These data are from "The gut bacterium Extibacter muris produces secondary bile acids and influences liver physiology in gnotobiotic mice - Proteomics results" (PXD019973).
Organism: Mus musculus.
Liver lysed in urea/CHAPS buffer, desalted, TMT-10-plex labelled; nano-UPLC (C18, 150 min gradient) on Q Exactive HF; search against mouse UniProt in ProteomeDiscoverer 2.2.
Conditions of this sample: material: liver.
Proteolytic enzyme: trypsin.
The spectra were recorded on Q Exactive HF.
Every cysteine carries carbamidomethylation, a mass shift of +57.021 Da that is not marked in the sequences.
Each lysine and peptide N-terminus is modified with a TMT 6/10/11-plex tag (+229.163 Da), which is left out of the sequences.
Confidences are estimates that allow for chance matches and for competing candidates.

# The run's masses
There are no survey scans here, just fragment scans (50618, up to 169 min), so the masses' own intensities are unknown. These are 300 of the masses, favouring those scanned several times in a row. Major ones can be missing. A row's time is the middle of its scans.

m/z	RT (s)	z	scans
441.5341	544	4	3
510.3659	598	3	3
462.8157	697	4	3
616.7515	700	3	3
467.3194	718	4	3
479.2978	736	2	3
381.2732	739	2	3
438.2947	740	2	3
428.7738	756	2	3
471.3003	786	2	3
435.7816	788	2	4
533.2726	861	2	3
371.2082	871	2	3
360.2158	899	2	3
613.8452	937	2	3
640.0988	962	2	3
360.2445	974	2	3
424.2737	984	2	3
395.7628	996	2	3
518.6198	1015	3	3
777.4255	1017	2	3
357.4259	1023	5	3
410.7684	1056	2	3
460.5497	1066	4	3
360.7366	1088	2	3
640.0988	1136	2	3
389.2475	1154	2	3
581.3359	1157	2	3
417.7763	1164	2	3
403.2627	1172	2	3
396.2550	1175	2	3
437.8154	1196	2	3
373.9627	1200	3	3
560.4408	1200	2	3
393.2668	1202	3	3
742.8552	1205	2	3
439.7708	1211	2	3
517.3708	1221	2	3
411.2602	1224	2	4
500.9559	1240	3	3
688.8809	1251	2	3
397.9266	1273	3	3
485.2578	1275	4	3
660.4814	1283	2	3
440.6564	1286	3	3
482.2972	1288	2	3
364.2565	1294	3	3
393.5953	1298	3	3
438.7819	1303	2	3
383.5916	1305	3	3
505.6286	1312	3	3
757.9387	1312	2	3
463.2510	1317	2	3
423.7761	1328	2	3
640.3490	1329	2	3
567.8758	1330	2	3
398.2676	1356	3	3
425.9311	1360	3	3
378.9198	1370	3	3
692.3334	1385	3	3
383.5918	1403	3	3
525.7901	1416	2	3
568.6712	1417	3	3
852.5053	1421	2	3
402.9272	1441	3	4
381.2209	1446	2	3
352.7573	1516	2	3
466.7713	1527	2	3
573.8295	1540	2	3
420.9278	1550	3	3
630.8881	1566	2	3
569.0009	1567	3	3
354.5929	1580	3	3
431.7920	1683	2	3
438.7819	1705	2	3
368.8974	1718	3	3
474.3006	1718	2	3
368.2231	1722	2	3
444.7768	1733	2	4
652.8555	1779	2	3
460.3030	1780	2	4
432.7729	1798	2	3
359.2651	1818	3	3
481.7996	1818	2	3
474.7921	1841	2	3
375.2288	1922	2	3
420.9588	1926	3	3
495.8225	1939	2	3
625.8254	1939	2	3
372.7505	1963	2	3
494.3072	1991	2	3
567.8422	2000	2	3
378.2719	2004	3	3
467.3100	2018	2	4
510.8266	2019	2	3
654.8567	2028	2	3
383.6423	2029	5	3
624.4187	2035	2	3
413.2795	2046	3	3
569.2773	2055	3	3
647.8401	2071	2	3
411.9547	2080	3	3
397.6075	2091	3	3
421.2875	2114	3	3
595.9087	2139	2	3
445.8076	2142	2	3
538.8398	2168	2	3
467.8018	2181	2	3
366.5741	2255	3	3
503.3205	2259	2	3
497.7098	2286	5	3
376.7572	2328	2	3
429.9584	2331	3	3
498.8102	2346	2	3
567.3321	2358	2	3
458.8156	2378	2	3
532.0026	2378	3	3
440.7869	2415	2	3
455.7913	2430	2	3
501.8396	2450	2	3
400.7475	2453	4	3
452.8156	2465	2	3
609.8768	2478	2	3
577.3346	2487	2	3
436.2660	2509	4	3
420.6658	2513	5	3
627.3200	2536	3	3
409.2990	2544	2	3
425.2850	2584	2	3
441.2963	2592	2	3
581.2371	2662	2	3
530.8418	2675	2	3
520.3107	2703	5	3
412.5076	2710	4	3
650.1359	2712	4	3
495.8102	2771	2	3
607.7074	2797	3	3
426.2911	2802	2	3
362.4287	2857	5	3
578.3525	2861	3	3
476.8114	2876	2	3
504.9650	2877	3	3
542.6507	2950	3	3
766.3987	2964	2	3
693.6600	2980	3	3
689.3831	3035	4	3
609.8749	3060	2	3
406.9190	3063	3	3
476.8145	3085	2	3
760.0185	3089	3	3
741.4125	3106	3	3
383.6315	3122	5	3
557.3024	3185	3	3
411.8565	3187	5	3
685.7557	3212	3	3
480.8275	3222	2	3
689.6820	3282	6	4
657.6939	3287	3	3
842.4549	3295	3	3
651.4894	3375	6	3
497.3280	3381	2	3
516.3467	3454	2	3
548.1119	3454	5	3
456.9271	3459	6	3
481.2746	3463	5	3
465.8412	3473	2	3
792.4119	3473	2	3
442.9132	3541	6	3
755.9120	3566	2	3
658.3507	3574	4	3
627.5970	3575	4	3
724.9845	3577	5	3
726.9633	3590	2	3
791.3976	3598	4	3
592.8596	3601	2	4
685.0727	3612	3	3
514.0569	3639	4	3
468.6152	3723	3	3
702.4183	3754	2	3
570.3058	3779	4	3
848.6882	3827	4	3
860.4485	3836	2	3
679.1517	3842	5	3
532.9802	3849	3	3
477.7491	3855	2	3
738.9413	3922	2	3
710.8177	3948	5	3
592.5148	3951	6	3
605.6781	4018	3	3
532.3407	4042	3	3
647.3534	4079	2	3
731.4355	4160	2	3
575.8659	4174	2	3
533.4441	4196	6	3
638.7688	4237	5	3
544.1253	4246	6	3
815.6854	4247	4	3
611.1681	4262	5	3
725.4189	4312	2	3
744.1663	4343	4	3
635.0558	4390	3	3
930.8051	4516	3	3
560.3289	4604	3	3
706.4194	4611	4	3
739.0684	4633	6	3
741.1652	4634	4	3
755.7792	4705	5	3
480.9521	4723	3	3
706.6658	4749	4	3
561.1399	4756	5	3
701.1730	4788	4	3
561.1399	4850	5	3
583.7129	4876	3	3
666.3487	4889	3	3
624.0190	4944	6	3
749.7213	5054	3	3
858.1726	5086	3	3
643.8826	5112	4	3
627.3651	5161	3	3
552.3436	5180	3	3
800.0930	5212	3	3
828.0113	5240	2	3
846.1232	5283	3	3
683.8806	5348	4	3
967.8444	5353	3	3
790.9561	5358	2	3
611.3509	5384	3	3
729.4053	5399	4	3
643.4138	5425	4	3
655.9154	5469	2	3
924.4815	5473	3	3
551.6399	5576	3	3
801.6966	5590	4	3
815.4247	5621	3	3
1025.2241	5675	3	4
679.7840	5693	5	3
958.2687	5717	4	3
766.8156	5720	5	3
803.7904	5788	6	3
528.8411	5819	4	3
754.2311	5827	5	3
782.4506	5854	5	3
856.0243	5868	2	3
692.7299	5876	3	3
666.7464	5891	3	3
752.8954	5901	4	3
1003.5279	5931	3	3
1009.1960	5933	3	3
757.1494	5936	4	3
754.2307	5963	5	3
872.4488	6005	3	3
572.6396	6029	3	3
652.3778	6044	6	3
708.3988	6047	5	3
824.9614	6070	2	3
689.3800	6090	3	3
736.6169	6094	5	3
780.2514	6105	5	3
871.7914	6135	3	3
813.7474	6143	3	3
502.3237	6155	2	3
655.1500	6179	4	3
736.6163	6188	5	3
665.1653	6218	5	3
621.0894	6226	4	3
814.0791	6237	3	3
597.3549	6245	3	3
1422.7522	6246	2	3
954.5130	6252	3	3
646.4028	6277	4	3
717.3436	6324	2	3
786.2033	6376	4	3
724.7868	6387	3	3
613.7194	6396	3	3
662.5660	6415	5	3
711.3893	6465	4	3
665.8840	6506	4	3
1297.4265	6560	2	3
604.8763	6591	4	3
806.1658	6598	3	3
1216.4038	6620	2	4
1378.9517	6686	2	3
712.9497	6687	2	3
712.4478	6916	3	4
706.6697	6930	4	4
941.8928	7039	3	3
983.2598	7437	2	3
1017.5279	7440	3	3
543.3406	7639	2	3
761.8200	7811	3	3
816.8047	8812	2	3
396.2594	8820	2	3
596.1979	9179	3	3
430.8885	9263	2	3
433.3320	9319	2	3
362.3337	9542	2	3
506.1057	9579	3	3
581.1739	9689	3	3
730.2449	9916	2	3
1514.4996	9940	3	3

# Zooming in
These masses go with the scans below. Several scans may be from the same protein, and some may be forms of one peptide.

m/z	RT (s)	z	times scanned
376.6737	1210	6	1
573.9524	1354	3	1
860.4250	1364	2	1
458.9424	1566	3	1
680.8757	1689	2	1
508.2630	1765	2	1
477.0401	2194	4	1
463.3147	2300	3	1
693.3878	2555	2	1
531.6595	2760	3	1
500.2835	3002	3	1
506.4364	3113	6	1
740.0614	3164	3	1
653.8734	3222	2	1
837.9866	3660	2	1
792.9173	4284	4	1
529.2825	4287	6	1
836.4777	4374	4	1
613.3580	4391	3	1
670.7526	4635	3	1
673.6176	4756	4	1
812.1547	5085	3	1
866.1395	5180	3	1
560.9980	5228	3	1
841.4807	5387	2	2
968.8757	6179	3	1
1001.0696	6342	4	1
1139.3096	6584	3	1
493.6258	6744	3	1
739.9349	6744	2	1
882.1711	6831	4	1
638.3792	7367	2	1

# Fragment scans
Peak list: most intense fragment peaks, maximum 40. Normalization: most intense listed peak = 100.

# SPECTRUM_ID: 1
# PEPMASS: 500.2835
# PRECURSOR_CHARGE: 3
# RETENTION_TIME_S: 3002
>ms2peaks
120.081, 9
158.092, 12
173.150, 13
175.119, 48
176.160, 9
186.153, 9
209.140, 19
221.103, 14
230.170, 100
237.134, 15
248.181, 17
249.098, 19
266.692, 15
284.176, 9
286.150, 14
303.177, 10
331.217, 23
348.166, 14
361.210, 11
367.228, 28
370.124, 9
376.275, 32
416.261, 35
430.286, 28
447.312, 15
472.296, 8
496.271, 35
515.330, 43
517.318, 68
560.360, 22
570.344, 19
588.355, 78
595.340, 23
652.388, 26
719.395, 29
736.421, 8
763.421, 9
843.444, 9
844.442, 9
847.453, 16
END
Potential peptides:
1) TVSAMQHVLQR [confident, 99%]
Peak assignments:
158.092 → y1-NH3
175.119 → y1
209.140 → internal-HV-CO
230.170 → cleaved tag
237.134 → internal-HV
286.150 → y2-NH3
303.177 → y2
331.217 → b1
416.261 → y3
430.286 → b2
515.330 → y4
517.318 → b3
560.360 → a4
570.344 → b4-H2O
588.355 → b4
652.388 → y5
719.395 → b5
763.421 → y6-NH3
847.453 → b6

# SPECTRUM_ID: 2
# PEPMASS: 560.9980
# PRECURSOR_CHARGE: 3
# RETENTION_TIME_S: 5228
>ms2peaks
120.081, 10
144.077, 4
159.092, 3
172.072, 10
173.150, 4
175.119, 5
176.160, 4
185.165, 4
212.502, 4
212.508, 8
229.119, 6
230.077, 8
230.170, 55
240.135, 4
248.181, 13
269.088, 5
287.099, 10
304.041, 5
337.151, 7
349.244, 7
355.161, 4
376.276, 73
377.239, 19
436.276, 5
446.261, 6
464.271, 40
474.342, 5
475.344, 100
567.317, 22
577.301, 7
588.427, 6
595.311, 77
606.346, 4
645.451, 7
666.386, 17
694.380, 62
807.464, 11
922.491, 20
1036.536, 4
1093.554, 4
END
Potential peptides:
1) FSMVIDNGIVK [confident, 99%]
Peak assignments:
120.081 → imm F
144.077 → internal-NG-CO
172.072 → internal-NG
229.119 → internal-ID
230.077 → internal-DN
230.170 → cleaved tag
287.099 → internal-DNG
349.244 → a1
376.276 → y1
377.239 → b1
436.276 → a2
446.261 → b2-H2O
464.271 → b2
475.344 → y2
567.317 → a3
577.301 → b3-H2O
588.427 → y3
595.311 → b3
645.451 → y4
666.386 → a4
694.380 → b4
807.464 → b5
922.491 → b6
1036.536 → b7
1093.554 → b8

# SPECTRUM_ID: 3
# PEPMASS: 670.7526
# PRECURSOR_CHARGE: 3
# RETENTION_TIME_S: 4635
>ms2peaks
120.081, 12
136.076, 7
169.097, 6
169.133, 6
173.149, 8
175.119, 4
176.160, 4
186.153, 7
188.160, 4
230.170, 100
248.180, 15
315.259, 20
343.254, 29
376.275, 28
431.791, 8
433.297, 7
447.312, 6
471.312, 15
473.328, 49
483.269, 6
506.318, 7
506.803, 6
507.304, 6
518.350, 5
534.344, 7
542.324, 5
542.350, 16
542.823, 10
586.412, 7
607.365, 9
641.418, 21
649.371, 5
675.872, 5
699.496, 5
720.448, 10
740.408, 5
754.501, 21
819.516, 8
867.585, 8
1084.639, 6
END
Potential peptides:
1) LYTLVITDKEK [probable, 95%]
Peak assignments:
136.076 → imm Y
230.170 → cleaved tag
315.259 → a1
343.254 → b1
376.275 → y1
431.791 → y3 2+
506.318 → b2
607.365 → b3
720.448 → b4
819.516 → b5

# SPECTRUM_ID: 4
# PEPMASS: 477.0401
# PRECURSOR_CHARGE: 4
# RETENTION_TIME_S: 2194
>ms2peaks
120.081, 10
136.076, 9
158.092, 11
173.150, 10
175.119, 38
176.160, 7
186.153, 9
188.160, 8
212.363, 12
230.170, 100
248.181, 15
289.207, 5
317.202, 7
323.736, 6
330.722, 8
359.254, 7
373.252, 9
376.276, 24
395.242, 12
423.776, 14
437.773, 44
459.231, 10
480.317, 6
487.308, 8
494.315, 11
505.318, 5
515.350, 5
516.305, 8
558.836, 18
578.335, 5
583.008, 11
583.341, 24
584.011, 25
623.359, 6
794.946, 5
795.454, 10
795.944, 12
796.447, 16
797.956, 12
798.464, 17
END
Potential peptides:
1) SKAELEEQKR [confident, 99%]
Peak assignments:
158.092 → y1-NH3
175.119 → y1
230.170 → cleaved tag
289.207 → a1
317.202 → b1
330.722 → y3 2+
373.252 → b3 2+
395.242 → y4 2+
437.773 → b4 2+
494.315 → b5 2+
515.350 → y2-NH3
516.305 → y6 2+
558.836 → b6 2+
623.359 → b7 2+

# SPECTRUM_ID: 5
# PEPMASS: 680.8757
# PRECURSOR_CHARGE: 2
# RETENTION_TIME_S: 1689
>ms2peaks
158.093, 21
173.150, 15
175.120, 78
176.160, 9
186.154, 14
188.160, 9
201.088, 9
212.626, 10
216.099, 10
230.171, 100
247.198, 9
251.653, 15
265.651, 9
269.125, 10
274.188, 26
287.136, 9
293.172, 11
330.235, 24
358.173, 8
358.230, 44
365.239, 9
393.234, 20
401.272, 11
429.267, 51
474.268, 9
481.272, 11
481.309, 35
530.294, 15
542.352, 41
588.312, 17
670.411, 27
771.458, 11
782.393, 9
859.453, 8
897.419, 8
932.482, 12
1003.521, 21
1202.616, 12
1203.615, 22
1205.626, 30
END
Potential peptides:
1) QALQTSQAER [confident, 99%]
Peak assignments:
158.093 → y1-NH3
175.120 → y1
201.088 → internal-AE
216.099 → internal-SQ
230.171 → cleaved tag
287.136 → y2-NH3
330.235 → a1
358.173 → y3-NH3
358.230 → b1
401.272 → a2
429.267 → b2
542.352 → b3
670.411 → b4
771.458 → b5
932.482 → y8
1003.521 → y9

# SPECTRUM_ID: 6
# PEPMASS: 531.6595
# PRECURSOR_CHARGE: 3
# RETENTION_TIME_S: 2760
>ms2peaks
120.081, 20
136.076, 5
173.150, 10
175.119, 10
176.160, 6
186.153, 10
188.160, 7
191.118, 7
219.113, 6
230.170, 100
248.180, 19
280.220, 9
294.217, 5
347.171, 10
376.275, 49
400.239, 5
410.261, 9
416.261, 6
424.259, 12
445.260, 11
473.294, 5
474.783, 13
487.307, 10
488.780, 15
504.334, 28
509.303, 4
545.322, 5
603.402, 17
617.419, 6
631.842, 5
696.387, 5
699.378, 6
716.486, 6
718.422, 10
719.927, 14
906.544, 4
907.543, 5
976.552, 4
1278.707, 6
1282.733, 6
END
Potential peptides:
1) KMEELQK [confident, 99%]
Peak assignments:
230.170 → cleaved tag
294.217 → b1 2+
376.275 → y1
424.259 → b3 2+
487.307 → y2-NH3
488.780 → b4 2+
504.334 → y2
545.322 → b5 2+
617.419 → y3
976.552 → b4

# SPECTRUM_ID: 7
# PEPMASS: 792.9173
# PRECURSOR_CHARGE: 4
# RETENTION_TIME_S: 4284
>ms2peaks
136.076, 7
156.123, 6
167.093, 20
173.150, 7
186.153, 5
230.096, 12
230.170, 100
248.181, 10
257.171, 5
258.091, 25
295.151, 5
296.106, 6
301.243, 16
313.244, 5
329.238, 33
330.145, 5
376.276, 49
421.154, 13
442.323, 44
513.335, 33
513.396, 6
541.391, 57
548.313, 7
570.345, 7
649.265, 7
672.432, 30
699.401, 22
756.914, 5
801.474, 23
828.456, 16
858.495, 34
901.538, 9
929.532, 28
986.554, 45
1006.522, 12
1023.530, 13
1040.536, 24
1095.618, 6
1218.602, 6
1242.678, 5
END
Potential peptides:
1) VLVMEGAGHPCYLDKPDEWHK [confident, 99%]
Peak assignments:
136.076 → imm Y
230.096 → internal-PC-CO
230.170 → cleaved tag
257.171 → y2 2+
258.091 → internal-PC
301.243 → a1
329.238 → b1
376.276 → y1
421.154 → internal-PCY
442.323 → b2
513.335 → y2
513.396 → a3
541.391 → b3
570.345 → internal-DKP
649.265 → internal-PCYLD
672.432 → b4
756.914 → y8 2+
801.474 → b5
828.456 → y4
858.495 → b6
901.538 → a7
929.532 → b7
986.554 → b8
1006.522 → internal-PCYLDK
1023.530 → y12 2+
1040.536 → y6

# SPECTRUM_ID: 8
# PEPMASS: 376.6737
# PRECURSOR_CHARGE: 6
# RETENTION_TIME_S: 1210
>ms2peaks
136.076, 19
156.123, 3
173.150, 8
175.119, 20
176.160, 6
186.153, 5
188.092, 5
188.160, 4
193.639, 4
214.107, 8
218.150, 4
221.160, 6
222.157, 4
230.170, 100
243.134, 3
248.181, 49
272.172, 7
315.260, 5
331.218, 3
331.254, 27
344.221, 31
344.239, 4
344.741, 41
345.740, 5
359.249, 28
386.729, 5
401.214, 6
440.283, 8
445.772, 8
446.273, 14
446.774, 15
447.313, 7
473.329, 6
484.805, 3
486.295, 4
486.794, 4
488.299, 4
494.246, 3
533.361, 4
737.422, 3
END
Potential peptides:
1) RHYN[Deamidated]GEAYEDDEHHPR [possible, 45%]
2) another sequence or form [possible, 55%]
Peak assignments:
136.076 → imm Y
175.119 → y1
193.639 → b1 2+
230.170 → cleaved tag
272.172 → y2
401.214 → b4 2+
494.246 → b6 2+

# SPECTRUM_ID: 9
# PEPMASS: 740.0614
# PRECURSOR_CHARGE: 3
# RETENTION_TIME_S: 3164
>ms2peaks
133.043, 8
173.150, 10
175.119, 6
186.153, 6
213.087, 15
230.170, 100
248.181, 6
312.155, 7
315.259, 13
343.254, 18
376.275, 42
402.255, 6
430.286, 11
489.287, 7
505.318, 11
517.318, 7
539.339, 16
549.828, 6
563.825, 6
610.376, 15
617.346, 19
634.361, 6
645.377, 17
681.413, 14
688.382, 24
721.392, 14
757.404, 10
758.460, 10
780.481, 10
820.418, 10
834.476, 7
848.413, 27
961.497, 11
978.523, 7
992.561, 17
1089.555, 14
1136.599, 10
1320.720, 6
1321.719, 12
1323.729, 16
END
Potential peptides:
1) TASQACLQHPDVAAYK [confident, 99%]
Peak assignments:
133.043 → imm C(cam)
230.170 → cleaved tag
312.155 → internal-PDV
376.275 → y1
402.255 → b2
489.287 → b3
539.339 → y2
610.376 → y3
617.346 → b4
681.413 → y4
688.382 → b5
780.481 → y5
820.418 → a6
848.413 → b6
961.497 → b7
992.561 → y7
1089.555 → b8

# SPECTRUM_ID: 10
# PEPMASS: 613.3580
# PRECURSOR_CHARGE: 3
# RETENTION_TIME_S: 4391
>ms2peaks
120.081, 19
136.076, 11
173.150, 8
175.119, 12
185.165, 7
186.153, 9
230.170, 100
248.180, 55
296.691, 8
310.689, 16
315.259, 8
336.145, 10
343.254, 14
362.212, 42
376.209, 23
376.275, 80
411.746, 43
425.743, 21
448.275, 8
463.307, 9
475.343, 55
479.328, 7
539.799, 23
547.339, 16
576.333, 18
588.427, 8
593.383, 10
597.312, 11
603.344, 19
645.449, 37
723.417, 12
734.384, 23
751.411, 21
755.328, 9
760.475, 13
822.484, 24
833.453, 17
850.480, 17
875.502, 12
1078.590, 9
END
Relative to scan 2, this peptide measures about 157.08 Da heavier. The peaks in common include scan 2's y1, y2, y3 and y4.
Potential peptides:
1) RFSMVIDN[Deamidated]GIVK [confident, 99%]
Peak assignments:
120.081 → imm F
230.170 → cleaved tag
310.689 → b3 2+
376.209 → b4 2+
376.275 → y1
425.743 → b5 2+
475.343 → y2
539.799 → b7 2+
588.427 → y3
597.312 → b8 2+
603.344 → b3-NH3
645.449 → y4
723.417 → a4
734.384 → b4-NH3
751.411 → b4
760.475 → y5
822.484 → a5
833.453 → b5-NH3
850.480 → b5
875.502 → y6
1078.590 → b7

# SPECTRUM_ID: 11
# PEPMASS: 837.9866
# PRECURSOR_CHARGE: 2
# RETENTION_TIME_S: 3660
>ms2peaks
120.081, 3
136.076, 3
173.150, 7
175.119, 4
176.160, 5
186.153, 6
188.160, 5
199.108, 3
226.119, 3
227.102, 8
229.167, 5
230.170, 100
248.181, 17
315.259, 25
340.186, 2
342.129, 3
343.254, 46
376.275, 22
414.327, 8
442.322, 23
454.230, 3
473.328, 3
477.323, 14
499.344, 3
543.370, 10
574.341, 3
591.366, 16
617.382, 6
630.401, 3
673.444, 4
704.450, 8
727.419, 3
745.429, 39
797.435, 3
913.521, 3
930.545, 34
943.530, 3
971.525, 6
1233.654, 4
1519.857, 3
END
Potential peptides:
1) LVTSDPEINTK [confident, 99%]
Peak assignments:
199.108 → internal-PE-CO
227.102 → internal-PE
230.170 → cleaved tag
315.259 → a1
340.186 → internal-PEI
342.129 → internal-DPE
343.254 → b1
376.275 → y1
414.327 → a2
442.322 → b2
454.230 → internal-PEIN
477.323 → y2
543.370 → b3
574.341 → y3-NH3
591.366 → y3
630.401 → b4
704.450 → y4
727.419 → b5-H2O
745.429 → b5
913.521 → y6-NH3
930.545 → y6
943.530 → a7
971.525 → b7
1233.654 → y9

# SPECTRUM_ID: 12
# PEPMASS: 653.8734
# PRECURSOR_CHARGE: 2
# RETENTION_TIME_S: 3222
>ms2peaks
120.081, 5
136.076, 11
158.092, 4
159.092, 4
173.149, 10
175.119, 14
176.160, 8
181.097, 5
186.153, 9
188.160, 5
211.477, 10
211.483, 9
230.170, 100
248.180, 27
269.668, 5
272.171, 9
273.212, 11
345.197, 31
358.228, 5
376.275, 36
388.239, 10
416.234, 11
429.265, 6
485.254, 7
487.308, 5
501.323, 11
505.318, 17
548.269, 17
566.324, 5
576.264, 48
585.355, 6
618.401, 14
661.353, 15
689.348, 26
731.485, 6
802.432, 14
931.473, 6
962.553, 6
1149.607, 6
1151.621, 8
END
Potential peptides:
1) DACIIEK [confident, 99%]
Peak assignments:
230.170 → cleaved tag
345.197 → b1
376.275 → y1
388.239 → a2
416.234 → b2
487.308 → y2-H2O
505.318 → y2
548.269 → a3
576.264 → b3
618.401 → y3
661.353 → a4
689.348 → b4
731.485 → y4
802.432 → b5
931.473 → b6
962.553 → y6

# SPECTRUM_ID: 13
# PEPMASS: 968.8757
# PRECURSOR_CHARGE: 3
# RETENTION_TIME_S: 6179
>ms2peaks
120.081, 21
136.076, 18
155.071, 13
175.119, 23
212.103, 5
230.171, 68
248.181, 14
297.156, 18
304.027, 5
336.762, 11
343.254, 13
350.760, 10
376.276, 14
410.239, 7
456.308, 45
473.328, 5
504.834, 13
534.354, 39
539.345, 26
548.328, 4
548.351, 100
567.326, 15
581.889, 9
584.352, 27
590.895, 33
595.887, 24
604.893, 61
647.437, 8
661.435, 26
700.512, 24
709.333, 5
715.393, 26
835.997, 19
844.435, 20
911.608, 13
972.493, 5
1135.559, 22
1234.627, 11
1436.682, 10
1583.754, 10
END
Potential peptides:
1) LKPNPSLLFSDVYQEMPAQLR [confident, 99%]
Peak assignments:
120.081 → imm F
136.076 → imm Y
175.119 → y1
212.103 → internal-PN
230.171 → cleaved tag
297.156 → internal-PAQ
343.254 → b1
350.760 → b2 2+
410.239 → internal-PAQL
456.308 → b4 2+
504.834 → b5 2+
539.345 → b6-H2O 2+
548.351 → b6 2+
567.326 → y5-NH3
584.352 → y5
595.887 → b7-H2O 2+
604.893 → b7 2+
661.435 → b8 2+
700.512 → b2
715.393 → y6
835.997 → b11 2+
844.435 → y7
911.608 → b4
972.493 → y8
1135.559 → y9
1234.627 → y10
1436.682 → y12
1583.754 → y13

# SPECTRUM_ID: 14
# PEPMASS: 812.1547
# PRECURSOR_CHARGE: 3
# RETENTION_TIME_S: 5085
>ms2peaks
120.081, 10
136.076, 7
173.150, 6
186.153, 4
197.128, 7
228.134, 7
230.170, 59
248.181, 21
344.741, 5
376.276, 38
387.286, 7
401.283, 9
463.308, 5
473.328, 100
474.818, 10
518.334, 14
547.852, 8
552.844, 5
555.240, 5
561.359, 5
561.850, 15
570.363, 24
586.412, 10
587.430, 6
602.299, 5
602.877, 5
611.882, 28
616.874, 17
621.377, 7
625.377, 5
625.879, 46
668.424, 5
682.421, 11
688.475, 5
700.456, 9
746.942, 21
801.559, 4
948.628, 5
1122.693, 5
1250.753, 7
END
Potential peptides:
1) KTLFSSQIEELNLPK [confident, 99%]
Peak assignments:
120.081 → imm F
228.134 → internal-LN
230.170 → cleaved tag
344.741 → b2 2+
376.276 → y1
401.283 → b3 2+
473.328 → y2
474.818 → b4 2+
518.334 → b5 2+
552.844 → b6-H2O 2+
561.850 → b6 2+
586.412 → y3
587.430 → b1
616.874 → b7-H2O 2+
625.879 → b7 2+
682.421 → b8 2+
688.475 → b2
700.456 → y4
746.942 → b9 2+
801.559 → b3
948.628 → b4
1122.693 → b6
1250.753 → b7

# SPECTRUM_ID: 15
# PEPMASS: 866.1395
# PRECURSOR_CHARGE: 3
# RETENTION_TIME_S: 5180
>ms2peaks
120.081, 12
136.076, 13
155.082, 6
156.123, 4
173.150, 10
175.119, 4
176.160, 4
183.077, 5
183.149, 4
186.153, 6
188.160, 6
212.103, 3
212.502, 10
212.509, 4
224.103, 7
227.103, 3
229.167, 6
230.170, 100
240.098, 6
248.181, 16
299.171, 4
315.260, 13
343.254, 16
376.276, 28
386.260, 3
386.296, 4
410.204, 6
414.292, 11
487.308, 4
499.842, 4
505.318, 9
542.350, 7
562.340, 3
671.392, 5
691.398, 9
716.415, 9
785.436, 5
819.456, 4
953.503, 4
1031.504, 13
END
Potential peptides:
1) LAQENMDLFKEQWEK [confident, 99%]
Peak assignments:
120.081 → imm F
230.170 → cleaved tag
315.260 → a1
343.254 → b1
376.276 → y1
386.296 → a2
414.292 → b2
487.308 → y2-H2O
505.318 → y2
542.350 → b3
671.392 → b4
691.398 → y3
785.436 → b5
819.456 → y4
953.503 → b12 2+
1031.504 → b7

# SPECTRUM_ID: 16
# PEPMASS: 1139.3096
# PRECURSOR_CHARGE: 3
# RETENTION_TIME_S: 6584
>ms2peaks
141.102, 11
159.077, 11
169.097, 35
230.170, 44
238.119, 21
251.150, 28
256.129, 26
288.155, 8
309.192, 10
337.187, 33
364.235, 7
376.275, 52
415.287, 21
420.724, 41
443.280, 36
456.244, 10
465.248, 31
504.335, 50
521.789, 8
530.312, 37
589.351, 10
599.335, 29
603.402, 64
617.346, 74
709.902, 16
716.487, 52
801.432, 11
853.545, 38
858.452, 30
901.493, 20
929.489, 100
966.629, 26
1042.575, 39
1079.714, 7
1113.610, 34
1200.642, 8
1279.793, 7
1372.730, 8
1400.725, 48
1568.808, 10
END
Potential peptides:
1) GGVSSPSGALASAEPAPASVTLAELLHLVQK [confident, 99%]
Peak assignments:
141.102 → internal-PA-CO
159.077 → internal-AS
169.097 → internal-PA
230.170 → cleaved tag
238.119 → internal-PAS-H2O
251.150 → internal-LH
256.129 → internal-PAS
288.155 → internal-SVT
337.187 → internal-PAPA
364.235 → internal-LLH
376.275 → y1
415.287 → a3
443.280 → b3
456.244 → internal-PASVT
504.335 → y2
530.312 → b4
589.351 → a5
599.335 → b5-H2O
603.402 → y3
617.346 → b5
716.487 → y4
801.432 → b7
853.545 → y5
858.452 → b8
901.493 → a9
929.489 → b9
966.629 → y6
1042.575 → b10
1079.714 → y7
1113.610 → b11
1200.642 → b12
1279.793 → y9
1372.730 → a14
1400.725 → b14
1568.808 → b16

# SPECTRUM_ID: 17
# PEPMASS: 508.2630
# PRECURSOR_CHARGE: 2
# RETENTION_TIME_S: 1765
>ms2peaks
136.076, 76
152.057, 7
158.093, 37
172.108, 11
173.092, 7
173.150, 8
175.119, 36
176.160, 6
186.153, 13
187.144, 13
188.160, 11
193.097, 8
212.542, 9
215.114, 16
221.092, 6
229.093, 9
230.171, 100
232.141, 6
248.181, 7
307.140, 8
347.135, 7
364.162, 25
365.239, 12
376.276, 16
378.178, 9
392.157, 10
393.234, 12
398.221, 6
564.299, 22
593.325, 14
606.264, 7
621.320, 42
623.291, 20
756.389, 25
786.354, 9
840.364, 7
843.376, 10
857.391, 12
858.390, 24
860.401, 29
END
Potential peptides:
1) YGGGGYGR [confident, 99%]
Peak assignments:
136.076 → imm Y
158.093 → y1-NH3
175.119 → y1
193.097 → internal-GY-CO
215.114 → y2-NH3
221.092 → internal-GY
229.093 → internal-GGGG
230.171 → cleaved tag
232.141 → y2
365.239 → a1
378.178 → y3-NH3
393.234 → b1
564.299 → b4
593.325 → a5
606.264 → y7-NH3
621.320 → b5
623.291 → y7

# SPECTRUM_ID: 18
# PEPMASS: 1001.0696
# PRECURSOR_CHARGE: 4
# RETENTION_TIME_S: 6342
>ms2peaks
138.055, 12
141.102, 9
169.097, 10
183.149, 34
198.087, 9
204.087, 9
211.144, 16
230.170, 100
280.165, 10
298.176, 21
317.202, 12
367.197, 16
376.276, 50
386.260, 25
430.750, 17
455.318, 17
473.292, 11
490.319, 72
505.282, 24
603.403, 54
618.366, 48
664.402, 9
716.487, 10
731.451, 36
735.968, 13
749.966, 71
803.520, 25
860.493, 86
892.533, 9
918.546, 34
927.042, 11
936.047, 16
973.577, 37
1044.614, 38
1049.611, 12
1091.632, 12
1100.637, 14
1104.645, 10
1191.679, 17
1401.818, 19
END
Potential peptides:
1) STSLLELAPKPTSSINTIDTAPLSSVDSLINK with an M+1 precursor [likely, 65%]
2) STSLLELAPKPTSSIN[Deamidated]TIDTAPLSSVDSLINK [unlikely, 35%]
The 1 Da shift has two readings: isotope or deamidation.
Peak assignments (first sequence):
141.102 → internal-AP-CO
169.097 → internal-AP
183.149 → internal-PL-CO
211.144 → internal-PL
230.170 → cleaved tag
280.165 → internal-PLS-H2O
298.176 → internal-PLS
317.202 → b1
376.276 → y1
455.318 → internal-PK
473.292 → y2-NH3
490.319 → y2
505.282 → b3
603.403 → y3
618.366 → b4
716.487 → y4
731.451 → b5
749.966 → b10 2+
803.520 → y5
860.493 → b6
892.533 → b13 2+
918.546 → y6
927.042 → b14-H2O 2+
936.047 → b14 2+
973.577 → b7
1044.614 → b8
1049.611 → b16 2+
1091.632 → b17-NH3 2+
1104.645 → y8
1191.679 → y9
1401.818 → y11

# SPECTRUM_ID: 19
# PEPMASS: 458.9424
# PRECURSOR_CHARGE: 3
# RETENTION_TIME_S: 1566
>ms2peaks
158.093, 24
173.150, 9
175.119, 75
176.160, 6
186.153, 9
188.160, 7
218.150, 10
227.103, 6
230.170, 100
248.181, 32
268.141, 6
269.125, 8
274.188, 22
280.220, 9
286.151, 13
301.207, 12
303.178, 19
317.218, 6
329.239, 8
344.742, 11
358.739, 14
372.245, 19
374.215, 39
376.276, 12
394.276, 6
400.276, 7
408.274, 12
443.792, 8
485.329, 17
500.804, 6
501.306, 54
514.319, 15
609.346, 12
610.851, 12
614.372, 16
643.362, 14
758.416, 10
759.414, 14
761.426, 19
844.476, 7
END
Potential peptides:
1) KEVADAQR [confident, 99%]
Peak assignments:
158.093 → y1-NH3
175.119 → y1
230.170 → cleaved tag
286.151 → y2-NH3
303.178 → y2
358.739 → b2 2+
374.215 → y3
408.274 → b3 2+
443.792 → b4 2+
501.306 → b5 2+

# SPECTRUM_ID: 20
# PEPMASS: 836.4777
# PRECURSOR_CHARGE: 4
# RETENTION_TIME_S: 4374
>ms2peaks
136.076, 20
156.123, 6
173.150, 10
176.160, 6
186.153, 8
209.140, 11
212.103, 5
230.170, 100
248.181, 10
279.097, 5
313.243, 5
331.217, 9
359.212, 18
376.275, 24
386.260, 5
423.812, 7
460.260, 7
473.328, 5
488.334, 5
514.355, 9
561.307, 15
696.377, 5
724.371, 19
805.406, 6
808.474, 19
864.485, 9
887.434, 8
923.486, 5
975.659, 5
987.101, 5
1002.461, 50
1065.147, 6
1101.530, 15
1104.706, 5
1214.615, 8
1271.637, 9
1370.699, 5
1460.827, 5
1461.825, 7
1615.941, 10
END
Potential peptides:
1) ETTYYDVLGVKPNATQEELKK [confident, 99%]
Peak assignments:
136.076 → imm Y
212.103 → internal-PN
230.170 → cleaved tag
279.097 → internal-YD
331.217 → a1
359.212 → b1
376.275 → y1
423.812 → y3 2+
460.260 → b2
488.334 → y4 2+
514.355 → internal-GVK
561.307 → b3
696.377 → a4
724.371 → b4
808.474 → y10 2+
864.485 → b11 2+
887.434 → b5
975.659 → y4
987.101 → y11 2+
1002.461 → b6
1065.147 → y13 2+
1101.530 → b7
1104.706 → y5
1214.615 → b8
1271.637 → b9
1370.699 → b10
1615.941 → y10

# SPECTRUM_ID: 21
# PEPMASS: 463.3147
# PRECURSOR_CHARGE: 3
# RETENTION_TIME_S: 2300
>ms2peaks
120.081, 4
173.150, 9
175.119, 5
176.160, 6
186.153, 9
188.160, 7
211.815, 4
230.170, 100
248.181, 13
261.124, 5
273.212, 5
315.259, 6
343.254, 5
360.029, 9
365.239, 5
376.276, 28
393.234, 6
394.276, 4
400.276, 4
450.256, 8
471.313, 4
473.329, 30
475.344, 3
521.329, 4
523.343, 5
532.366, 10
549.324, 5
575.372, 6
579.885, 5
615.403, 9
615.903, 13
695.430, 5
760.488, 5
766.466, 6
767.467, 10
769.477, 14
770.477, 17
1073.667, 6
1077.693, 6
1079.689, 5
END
Potential peptides:
1) LGASKPK [confident, 98%]
Peak assignments:
230.170 → cleaved tag
315.259 → a1
343.254 → b1
376.276 → y1
400.276 → b2
471.313 → b3
473.329 → y2
523.343 → y6 2+

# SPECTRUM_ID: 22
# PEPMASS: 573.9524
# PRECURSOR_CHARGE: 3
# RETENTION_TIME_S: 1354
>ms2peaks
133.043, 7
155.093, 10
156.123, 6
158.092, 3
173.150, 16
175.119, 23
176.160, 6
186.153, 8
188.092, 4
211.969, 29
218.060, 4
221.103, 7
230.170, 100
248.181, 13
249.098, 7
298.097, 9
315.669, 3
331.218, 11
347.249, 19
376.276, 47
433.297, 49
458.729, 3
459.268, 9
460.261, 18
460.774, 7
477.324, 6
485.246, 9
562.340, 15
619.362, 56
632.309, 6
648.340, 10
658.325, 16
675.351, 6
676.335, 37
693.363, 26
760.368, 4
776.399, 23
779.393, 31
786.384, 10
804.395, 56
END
Potential peptides:
1) TEDTQHCGEGK [confident, 99%]
Peak assignments:
133.043 → imm C(cam)
218.060 → internal-CG
230.170 → cleaved tag
298.097 → internal-HC
331.218 → b1
376.276 → y1
433.297 → y2
458.729 → y6 2+
460.261 → b2
562.340 → y3
619.362 → y4
648.340 → a4
658.325 → b4-H2O
676.335 → b4
776.399 → a5
779.393 → y5
786.384 → b5-H2O
804.395 → b5

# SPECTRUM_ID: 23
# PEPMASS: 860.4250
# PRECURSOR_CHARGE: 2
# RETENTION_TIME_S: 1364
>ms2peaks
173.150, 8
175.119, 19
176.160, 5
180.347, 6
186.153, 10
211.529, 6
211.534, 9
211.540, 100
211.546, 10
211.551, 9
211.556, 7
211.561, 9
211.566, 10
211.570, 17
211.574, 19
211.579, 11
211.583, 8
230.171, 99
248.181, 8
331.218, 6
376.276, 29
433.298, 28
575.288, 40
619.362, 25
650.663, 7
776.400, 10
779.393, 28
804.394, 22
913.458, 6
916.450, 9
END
Same neutral mass as scan 22, in a different charge state and at about the same time. The peaks in common include scan 22's b1, b5, y1, y2, y4 and y5.
Potential peptides:
1) TEDTQHCGEGK [confident, 99%]
Peak assignments:
230.171 → cleaved tag
331.218 → b1
376.276 → y1
433.298 → y2
575.288 → b3
619.362 → y4
776.400 → a5
779.393 → y5
804.394 → b5
916.450 → y6

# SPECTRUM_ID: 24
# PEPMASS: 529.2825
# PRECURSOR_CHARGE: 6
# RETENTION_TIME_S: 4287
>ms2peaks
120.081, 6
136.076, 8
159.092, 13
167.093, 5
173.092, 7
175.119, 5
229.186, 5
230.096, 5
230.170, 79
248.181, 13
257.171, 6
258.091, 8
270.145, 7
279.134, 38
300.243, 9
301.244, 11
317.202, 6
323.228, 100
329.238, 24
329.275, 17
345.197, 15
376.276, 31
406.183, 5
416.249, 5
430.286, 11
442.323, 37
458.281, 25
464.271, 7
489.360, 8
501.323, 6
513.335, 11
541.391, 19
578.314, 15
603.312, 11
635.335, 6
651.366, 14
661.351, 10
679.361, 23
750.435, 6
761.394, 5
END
Potential peptides:
1) VLVMEGAGHPCYLDKPDEWHK with an M+2 precursor [possible, 55%]
2) another sequence or form [possible, 45%]
Peak assignments:
136.076 → imm Y
159.092 → imm W
230.170 → cleaved tag
257.171 → y2 2+
301.244 → a1
329.238 → b1
376.276 → y1
442.323 → b2
513.335 → y2
541.391 → b3

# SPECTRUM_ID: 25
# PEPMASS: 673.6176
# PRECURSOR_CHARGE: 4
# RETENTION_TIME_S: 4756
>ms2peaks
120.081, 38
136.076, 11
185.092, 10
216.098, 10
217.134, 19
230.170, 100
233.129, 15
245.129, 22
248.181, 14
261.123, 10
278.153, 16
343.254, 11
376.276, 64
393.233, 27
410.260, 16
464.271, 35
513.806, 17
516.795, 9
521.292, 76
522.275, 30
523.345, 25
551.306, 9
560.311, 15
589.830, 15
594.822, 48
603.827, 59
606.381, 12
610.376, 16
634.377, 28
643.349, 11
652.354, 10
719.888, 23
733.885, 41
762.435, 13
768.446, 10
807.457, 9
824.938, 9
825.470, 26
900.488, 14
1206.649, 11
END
Potential peptides:
1) FRPSFPASSPYVTTVGGTSFK [confident, 99%]
Peak assignments:
120.081 → imm F
136.076 → imm Y
185.092 → internal-PS
216.098 → internal-GGT
217.134 → internal-FP-CO
230.170 → cleaved tag
233.129 → internal-PY-CO
245.129 → internal-FP
261.123 → internal-PY
376.276 → y1
516.795 → b7 2+
523.345 → y2
551.306 → b8-H2O 2+
560.311 → b8 2+
594.822 → b9-H2O 2+
603.827 → b9 2+
610.376 → y3
643.349 → b10-H2O 2+
652.354 → b10 2+
733.885 → b11 2+
768.446 → y5
807.457 → y6-H2O
824.938 → b13-H2O 2+
825.470 → y6
1206.649 → b9

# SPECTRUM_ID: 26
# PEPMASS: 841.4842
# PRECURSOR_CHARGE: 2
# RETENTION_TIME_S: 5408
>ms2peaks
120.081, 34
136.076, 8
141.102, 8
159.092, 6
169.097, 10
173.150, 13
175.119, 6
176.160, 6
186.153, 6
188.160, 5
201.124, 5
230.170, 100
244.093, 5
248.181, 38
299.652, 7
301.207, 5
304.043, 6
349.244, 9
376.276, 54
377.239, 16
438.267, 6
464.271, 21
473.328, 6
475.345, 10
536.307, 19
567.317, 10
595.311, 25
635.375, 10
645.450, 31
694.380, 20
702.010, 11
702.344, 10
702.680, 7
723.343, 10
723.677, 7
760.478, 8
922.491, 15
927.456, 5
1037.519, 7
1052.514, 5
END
Compared with scan 2, the neutral mass is about 0.98 Da heavier. The peaks in common include scan 2's b1, b2, b3, b4, b6, y1, y2 and y4. Moved by the same mass: scan 2's b7 to 1037.519.
Potential peptides:
1) FSMVIDN[Deamidated]GIVK [confident, 99%]
Peak assignments:
120.081 → imm F
230.170 → cleaved tag
349.244 → a1
376.276 → y1
377.239 → b1
464.271 → b2
475.345 → y2
567.317 → a3
595.311 → b3
645.450 → y4
694.380 → b4
760.478 → y5
922.491 → b6
1037.519 → b7

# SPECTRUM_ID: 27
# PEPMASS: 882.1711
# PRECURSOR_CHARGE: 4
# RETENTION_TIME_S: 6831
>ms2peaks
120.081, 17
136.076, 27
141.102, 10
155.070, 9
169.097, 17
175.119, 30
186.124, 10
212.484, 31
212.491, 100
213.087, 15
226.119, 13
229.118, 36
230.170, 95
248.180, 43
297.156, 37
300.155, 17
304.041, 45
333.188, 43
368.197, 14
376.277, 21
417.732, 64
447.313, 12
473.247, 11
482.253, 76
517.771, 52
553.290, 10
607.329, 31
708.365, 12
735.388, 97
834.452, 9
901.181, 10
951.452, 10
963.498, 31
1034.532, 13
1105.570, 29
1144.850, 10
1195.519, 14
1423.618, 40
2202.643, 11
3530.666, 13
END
Potential peptides:
1) FTEQVEAAVEALSSDPAQPMDENEFIDASR [probable, 90%]
Peak assignments:
120.081 → imm F
175.119 → y1
230.170 → cleaved tag
297.156 → internal-PAQ
300.155 → internal-VEA
333.188 → y3
607.329 → b3
708.365 → y6
735.388 → b4
834.452 → b5
951.452 → y8
963.498 → b6
1034.532 → b7
1105.570 → b8
1195.519 → y10
1423.618 → y12

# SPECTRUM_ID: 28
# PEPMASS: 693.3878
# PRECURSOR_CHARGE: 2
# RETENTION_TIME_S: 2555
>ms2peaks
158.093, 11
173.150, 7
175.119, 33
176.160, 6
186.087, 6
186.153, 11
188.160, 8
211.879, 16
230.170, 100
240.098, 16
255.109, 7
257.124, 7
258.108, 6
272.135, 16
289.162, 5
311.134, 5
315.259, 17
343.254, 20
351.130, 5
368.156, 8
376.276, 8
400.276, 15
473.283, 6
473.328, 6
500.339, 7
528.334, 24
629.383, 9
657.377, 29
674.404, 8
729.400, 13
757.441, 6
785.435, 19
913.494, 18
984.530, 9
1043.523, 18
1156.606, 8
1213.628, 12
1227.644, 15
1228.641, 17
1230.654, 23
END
Potential peptides:
1) LGQEQQALNR [confident, 99%]
Peak assignments:
158.093 → y1-NH3
175.119 → y1
186.087 → internal-GQ
230.170 → cleaved tag
240.098 → internal-QE-H2O
257.124 → internal-QQ
258.108 → internal-QE
272.135 → y2-NH3
289.162 → y2
315.259 → a1
343.254 → b1
400.276 → b2
473.283 → y4
500.339 → a3
528.334 → b3
629.383 → a4
657.377 → b4
729.400 → y6
757.441 → a5
785.435 → b5
913.494 → b6
984.530 → b7
1043.523 → y9

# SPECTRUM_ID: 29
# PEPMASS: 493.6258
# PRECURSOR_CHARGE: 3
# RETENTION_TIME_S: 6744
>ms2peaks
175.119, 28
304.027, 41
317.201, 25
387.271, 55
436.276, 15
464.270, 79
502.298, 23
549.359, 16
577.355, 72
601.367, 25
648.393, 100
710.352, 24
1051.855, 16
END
Potential peptides:
1) SFLAMVVDIVR [confident, 99%]
Peak assignments:
175.119 → y1
317.201 → b1
387.271 → y3
436.276 → a2
464.270 → b2
502.298 → y4
549.359 → a3
577.355 → b3
601.367 → y5
648.393 → b4

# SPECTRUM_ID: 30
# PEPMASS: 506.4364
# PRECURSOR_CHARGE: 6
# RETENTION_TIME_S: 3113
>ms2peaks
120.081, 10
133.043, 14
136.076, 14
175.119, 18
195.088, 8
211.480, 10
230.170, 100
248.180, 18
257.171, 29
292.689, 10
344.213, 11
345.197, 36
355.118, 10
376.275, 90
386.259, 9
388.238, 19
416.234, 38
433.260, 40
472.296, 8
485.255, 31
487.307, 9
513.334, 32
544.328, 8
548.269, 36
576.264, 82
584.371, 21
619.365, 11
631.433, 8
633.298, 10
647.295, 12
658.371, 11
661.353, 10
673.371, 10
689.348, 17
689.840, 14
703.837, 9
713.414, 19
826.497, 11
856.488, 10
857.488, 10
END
Compared with scan 12, the neutral mass is about 1726.84 Da heavier. Recurring here: that scan's b1, b2, b3, b4 and y1.
Potential peptides:
1) DACIIEKGEEHCGHLIEAHK [confident, 99%]
Peak assignments:
133.043 → imm C(cam)
195.088 → internal-GH
230.170 → cleaved tag
257.171 → y2 2+
292.689 → y3 2+
345.197 → b1
355.118 → internal-HCG
376.275 → y1
388.238 → a2
416.234 → b2
487.307 → internal-EK
513.334 → y2
544.328 → internal-EKG
548.269 → a3
576.264 → b3
584.371 → y3
661.353 → a4
673.371 → internal-EKGE
689.348 → b4
713.414 → y4
826.497 → y5

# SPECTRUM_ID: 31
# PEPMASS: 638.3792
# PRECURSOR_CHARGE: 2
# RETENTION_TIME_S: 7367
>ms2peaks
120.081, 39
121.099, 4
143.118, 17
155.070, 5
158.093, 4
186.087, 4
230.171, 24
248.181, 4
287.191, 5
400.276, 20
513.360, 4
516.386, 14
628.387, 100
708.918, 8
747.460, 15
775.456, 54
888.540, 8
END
Potential peptides:
1) GLLDFLQGLA [confident, 99%]
Peak assignments:
120.081 → imm F
158.093 → internal-QG-CO
186.087 → internal-QG
230.171 → cleaved tag
287.191 → b1
400.276 → b2
513.360 → b3
628.387 → b4
747.460 → a5
775.456 → b5
888.540 → b6

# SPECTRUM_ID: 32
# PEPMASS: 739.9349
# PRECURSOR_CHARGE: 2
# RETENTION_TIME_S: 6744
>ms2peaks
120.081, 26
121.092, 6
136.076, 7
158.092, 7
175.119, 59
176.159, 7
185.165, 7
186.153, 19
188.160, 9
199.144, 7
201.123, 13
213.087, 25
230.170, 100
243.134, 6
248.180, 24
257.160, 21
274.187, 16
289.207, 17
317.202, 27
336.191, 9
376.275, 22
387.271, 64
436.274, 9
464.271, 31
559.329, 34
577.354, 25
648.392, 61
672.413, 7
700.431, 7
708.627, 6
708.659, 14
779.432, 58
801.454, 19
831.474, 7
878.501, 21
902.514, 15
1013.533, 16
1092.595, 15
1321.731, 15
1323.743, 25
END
Same neutral mass as scan 29, in a different charge state and at about the same time. The peaks in common include that scan's b1, b2, b3, b4, y1 and y3.
Potential peptides:
1) SFLAMVVDIVR [confident, 99%]
Peak assignments:
120.081 → imm F
158.092 → y1-NH3
175.119 → y1
199.144 → internal-VV
230.170 → cleaved tag
257.160 → y2-NH3
274.187 → y2
289.207 → a1
317.202 → b1
387.271 → y3
436.274 → a2
464.271 → b2
577.354 → b3
648.392 → b4
700.431 → y6
779.432 → b5
831.474 → y7
878.501 → b6
902.514 → y8
1092.595 → b8

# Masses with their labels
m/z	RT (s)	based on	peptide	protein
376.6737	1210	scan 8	RHYN[Deamidated]GEAYEDDEHHPR (only a guess)	Dnaja1, if the peptide is right
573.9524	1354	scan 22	TEDTQHCGEGK	Slc38a3
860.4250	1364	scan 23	TEDTQHCGEGK	Slc38a3
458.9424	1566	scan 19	KEVADAQR	Cgn
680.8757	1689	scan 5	QALQTSQAER	Cgn
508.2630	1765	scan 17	YGGGGYGR	Srsf2
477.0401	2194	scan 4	SKAELEEQKR	Cgn
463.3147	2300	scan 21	LGASKPK	Pcnp
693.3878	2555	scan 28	LGQEQQALNR	Cgn
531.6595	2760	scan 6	KMEELQK	Cgn
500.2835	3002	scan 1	TVSAMQHVLQR	Pdxk
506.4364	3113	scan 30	DACIIEKGEEHCGHLIEAHK	Cox17
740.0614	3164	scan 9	TASQACLQHPDVAAYK	Ctnna1
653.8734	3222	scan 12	DACIIEK	Cox17
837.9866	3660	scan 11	LVTSDPEINTK	Nudc
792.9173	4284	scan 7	VLVMEGAGHPCYLDKPDEWHK	Abhd14b
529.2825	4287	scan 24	VLVMEGAGHPCYLDKPDEWHK with an M+2 precursor (uncertain)	Abhd14b, if the peptide is right
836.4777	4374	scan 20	ETTYYDVLGVKPNATQEELKK	Dnaja1
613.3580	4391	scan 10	RFSMVIDN[Deamidated]GIVK	Prdx5
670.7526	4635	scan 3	LYTLVITDKEK	Rpl38
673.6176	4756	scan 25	FRPSFPASSPYVTTVGGTSFK	Tpp1
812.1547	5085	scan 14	KTLFSSQIEELNLPK	a variant or close relative of Serpina3k
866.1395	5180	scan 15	LAQENMDLFKEQWEK	Ctnna1
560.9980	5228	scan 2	FSMVIDNGIVK	Prdx5
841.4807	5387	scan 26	FSMVIDN[Deamidated]GIVK	Prdx5
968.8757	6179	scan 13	LKPNPSLLFSDVYQEMPAQLR	Bckdha
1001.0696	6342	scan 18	STSLLELAPKPTSSINTIDTAPLSSVDSLINK with an M+1 precursor (uncertain)	Cgn
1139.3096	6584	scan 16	GGVSSPSGALASAEPAPASVTLAELLHLVQK	Pex39
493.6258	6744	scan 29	SFLAMVVDIVR	Pdxk
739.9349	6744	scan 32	SFLAMVVDIVR	Pdxk
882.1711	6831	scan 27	FTEQVEAAVEALSSDPAQPMDENEFIDASR	Ctnna1
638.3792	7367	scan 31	GLLDFLQGLA	Abhd14b

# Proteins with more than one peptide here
- Scans 1, 29 and 32: 2 peptides of Pyridoxal kinase (Pdxk, Q8K183). These scans cover residues 89-99 and 259-269 of its 312 residues.
- Scans 2, 10 and 26: 2 peptides of Peroxiredoxin-5, mitochondrial (Prdx5, P99029). These scans cover residues 176-187 of its 210 residues.
- Scans 4, 5, 6, 18, 19 and 28: 6 peptides of Cingulin (Cgn, P59242). These scans cover residues 147-178, 355-361, 800-809, 824-833, 873-880 and 908-917 of its 1191 residues.
- Scans 7 and 31: 2 peptides of Putative protein-lysine deacylase ABHD14B (Abhd14b, Q8VCR7). These scans cover residues 180-210 of its 210 residues. Scan 24 may belong here too.
- Scans 9, 15 and 27: 3 peptides of Catenin alpha-1 (Ctnna1, P26231). These scans cover residues 223-238, 479-493 and 587-616 of its 906 residues.
- Scans 12 and 30: 2 peptides of Cytochrome c oxidase copper chaperone (Cox17, P56394). These scans cover residues 34-53 of its 63 residues.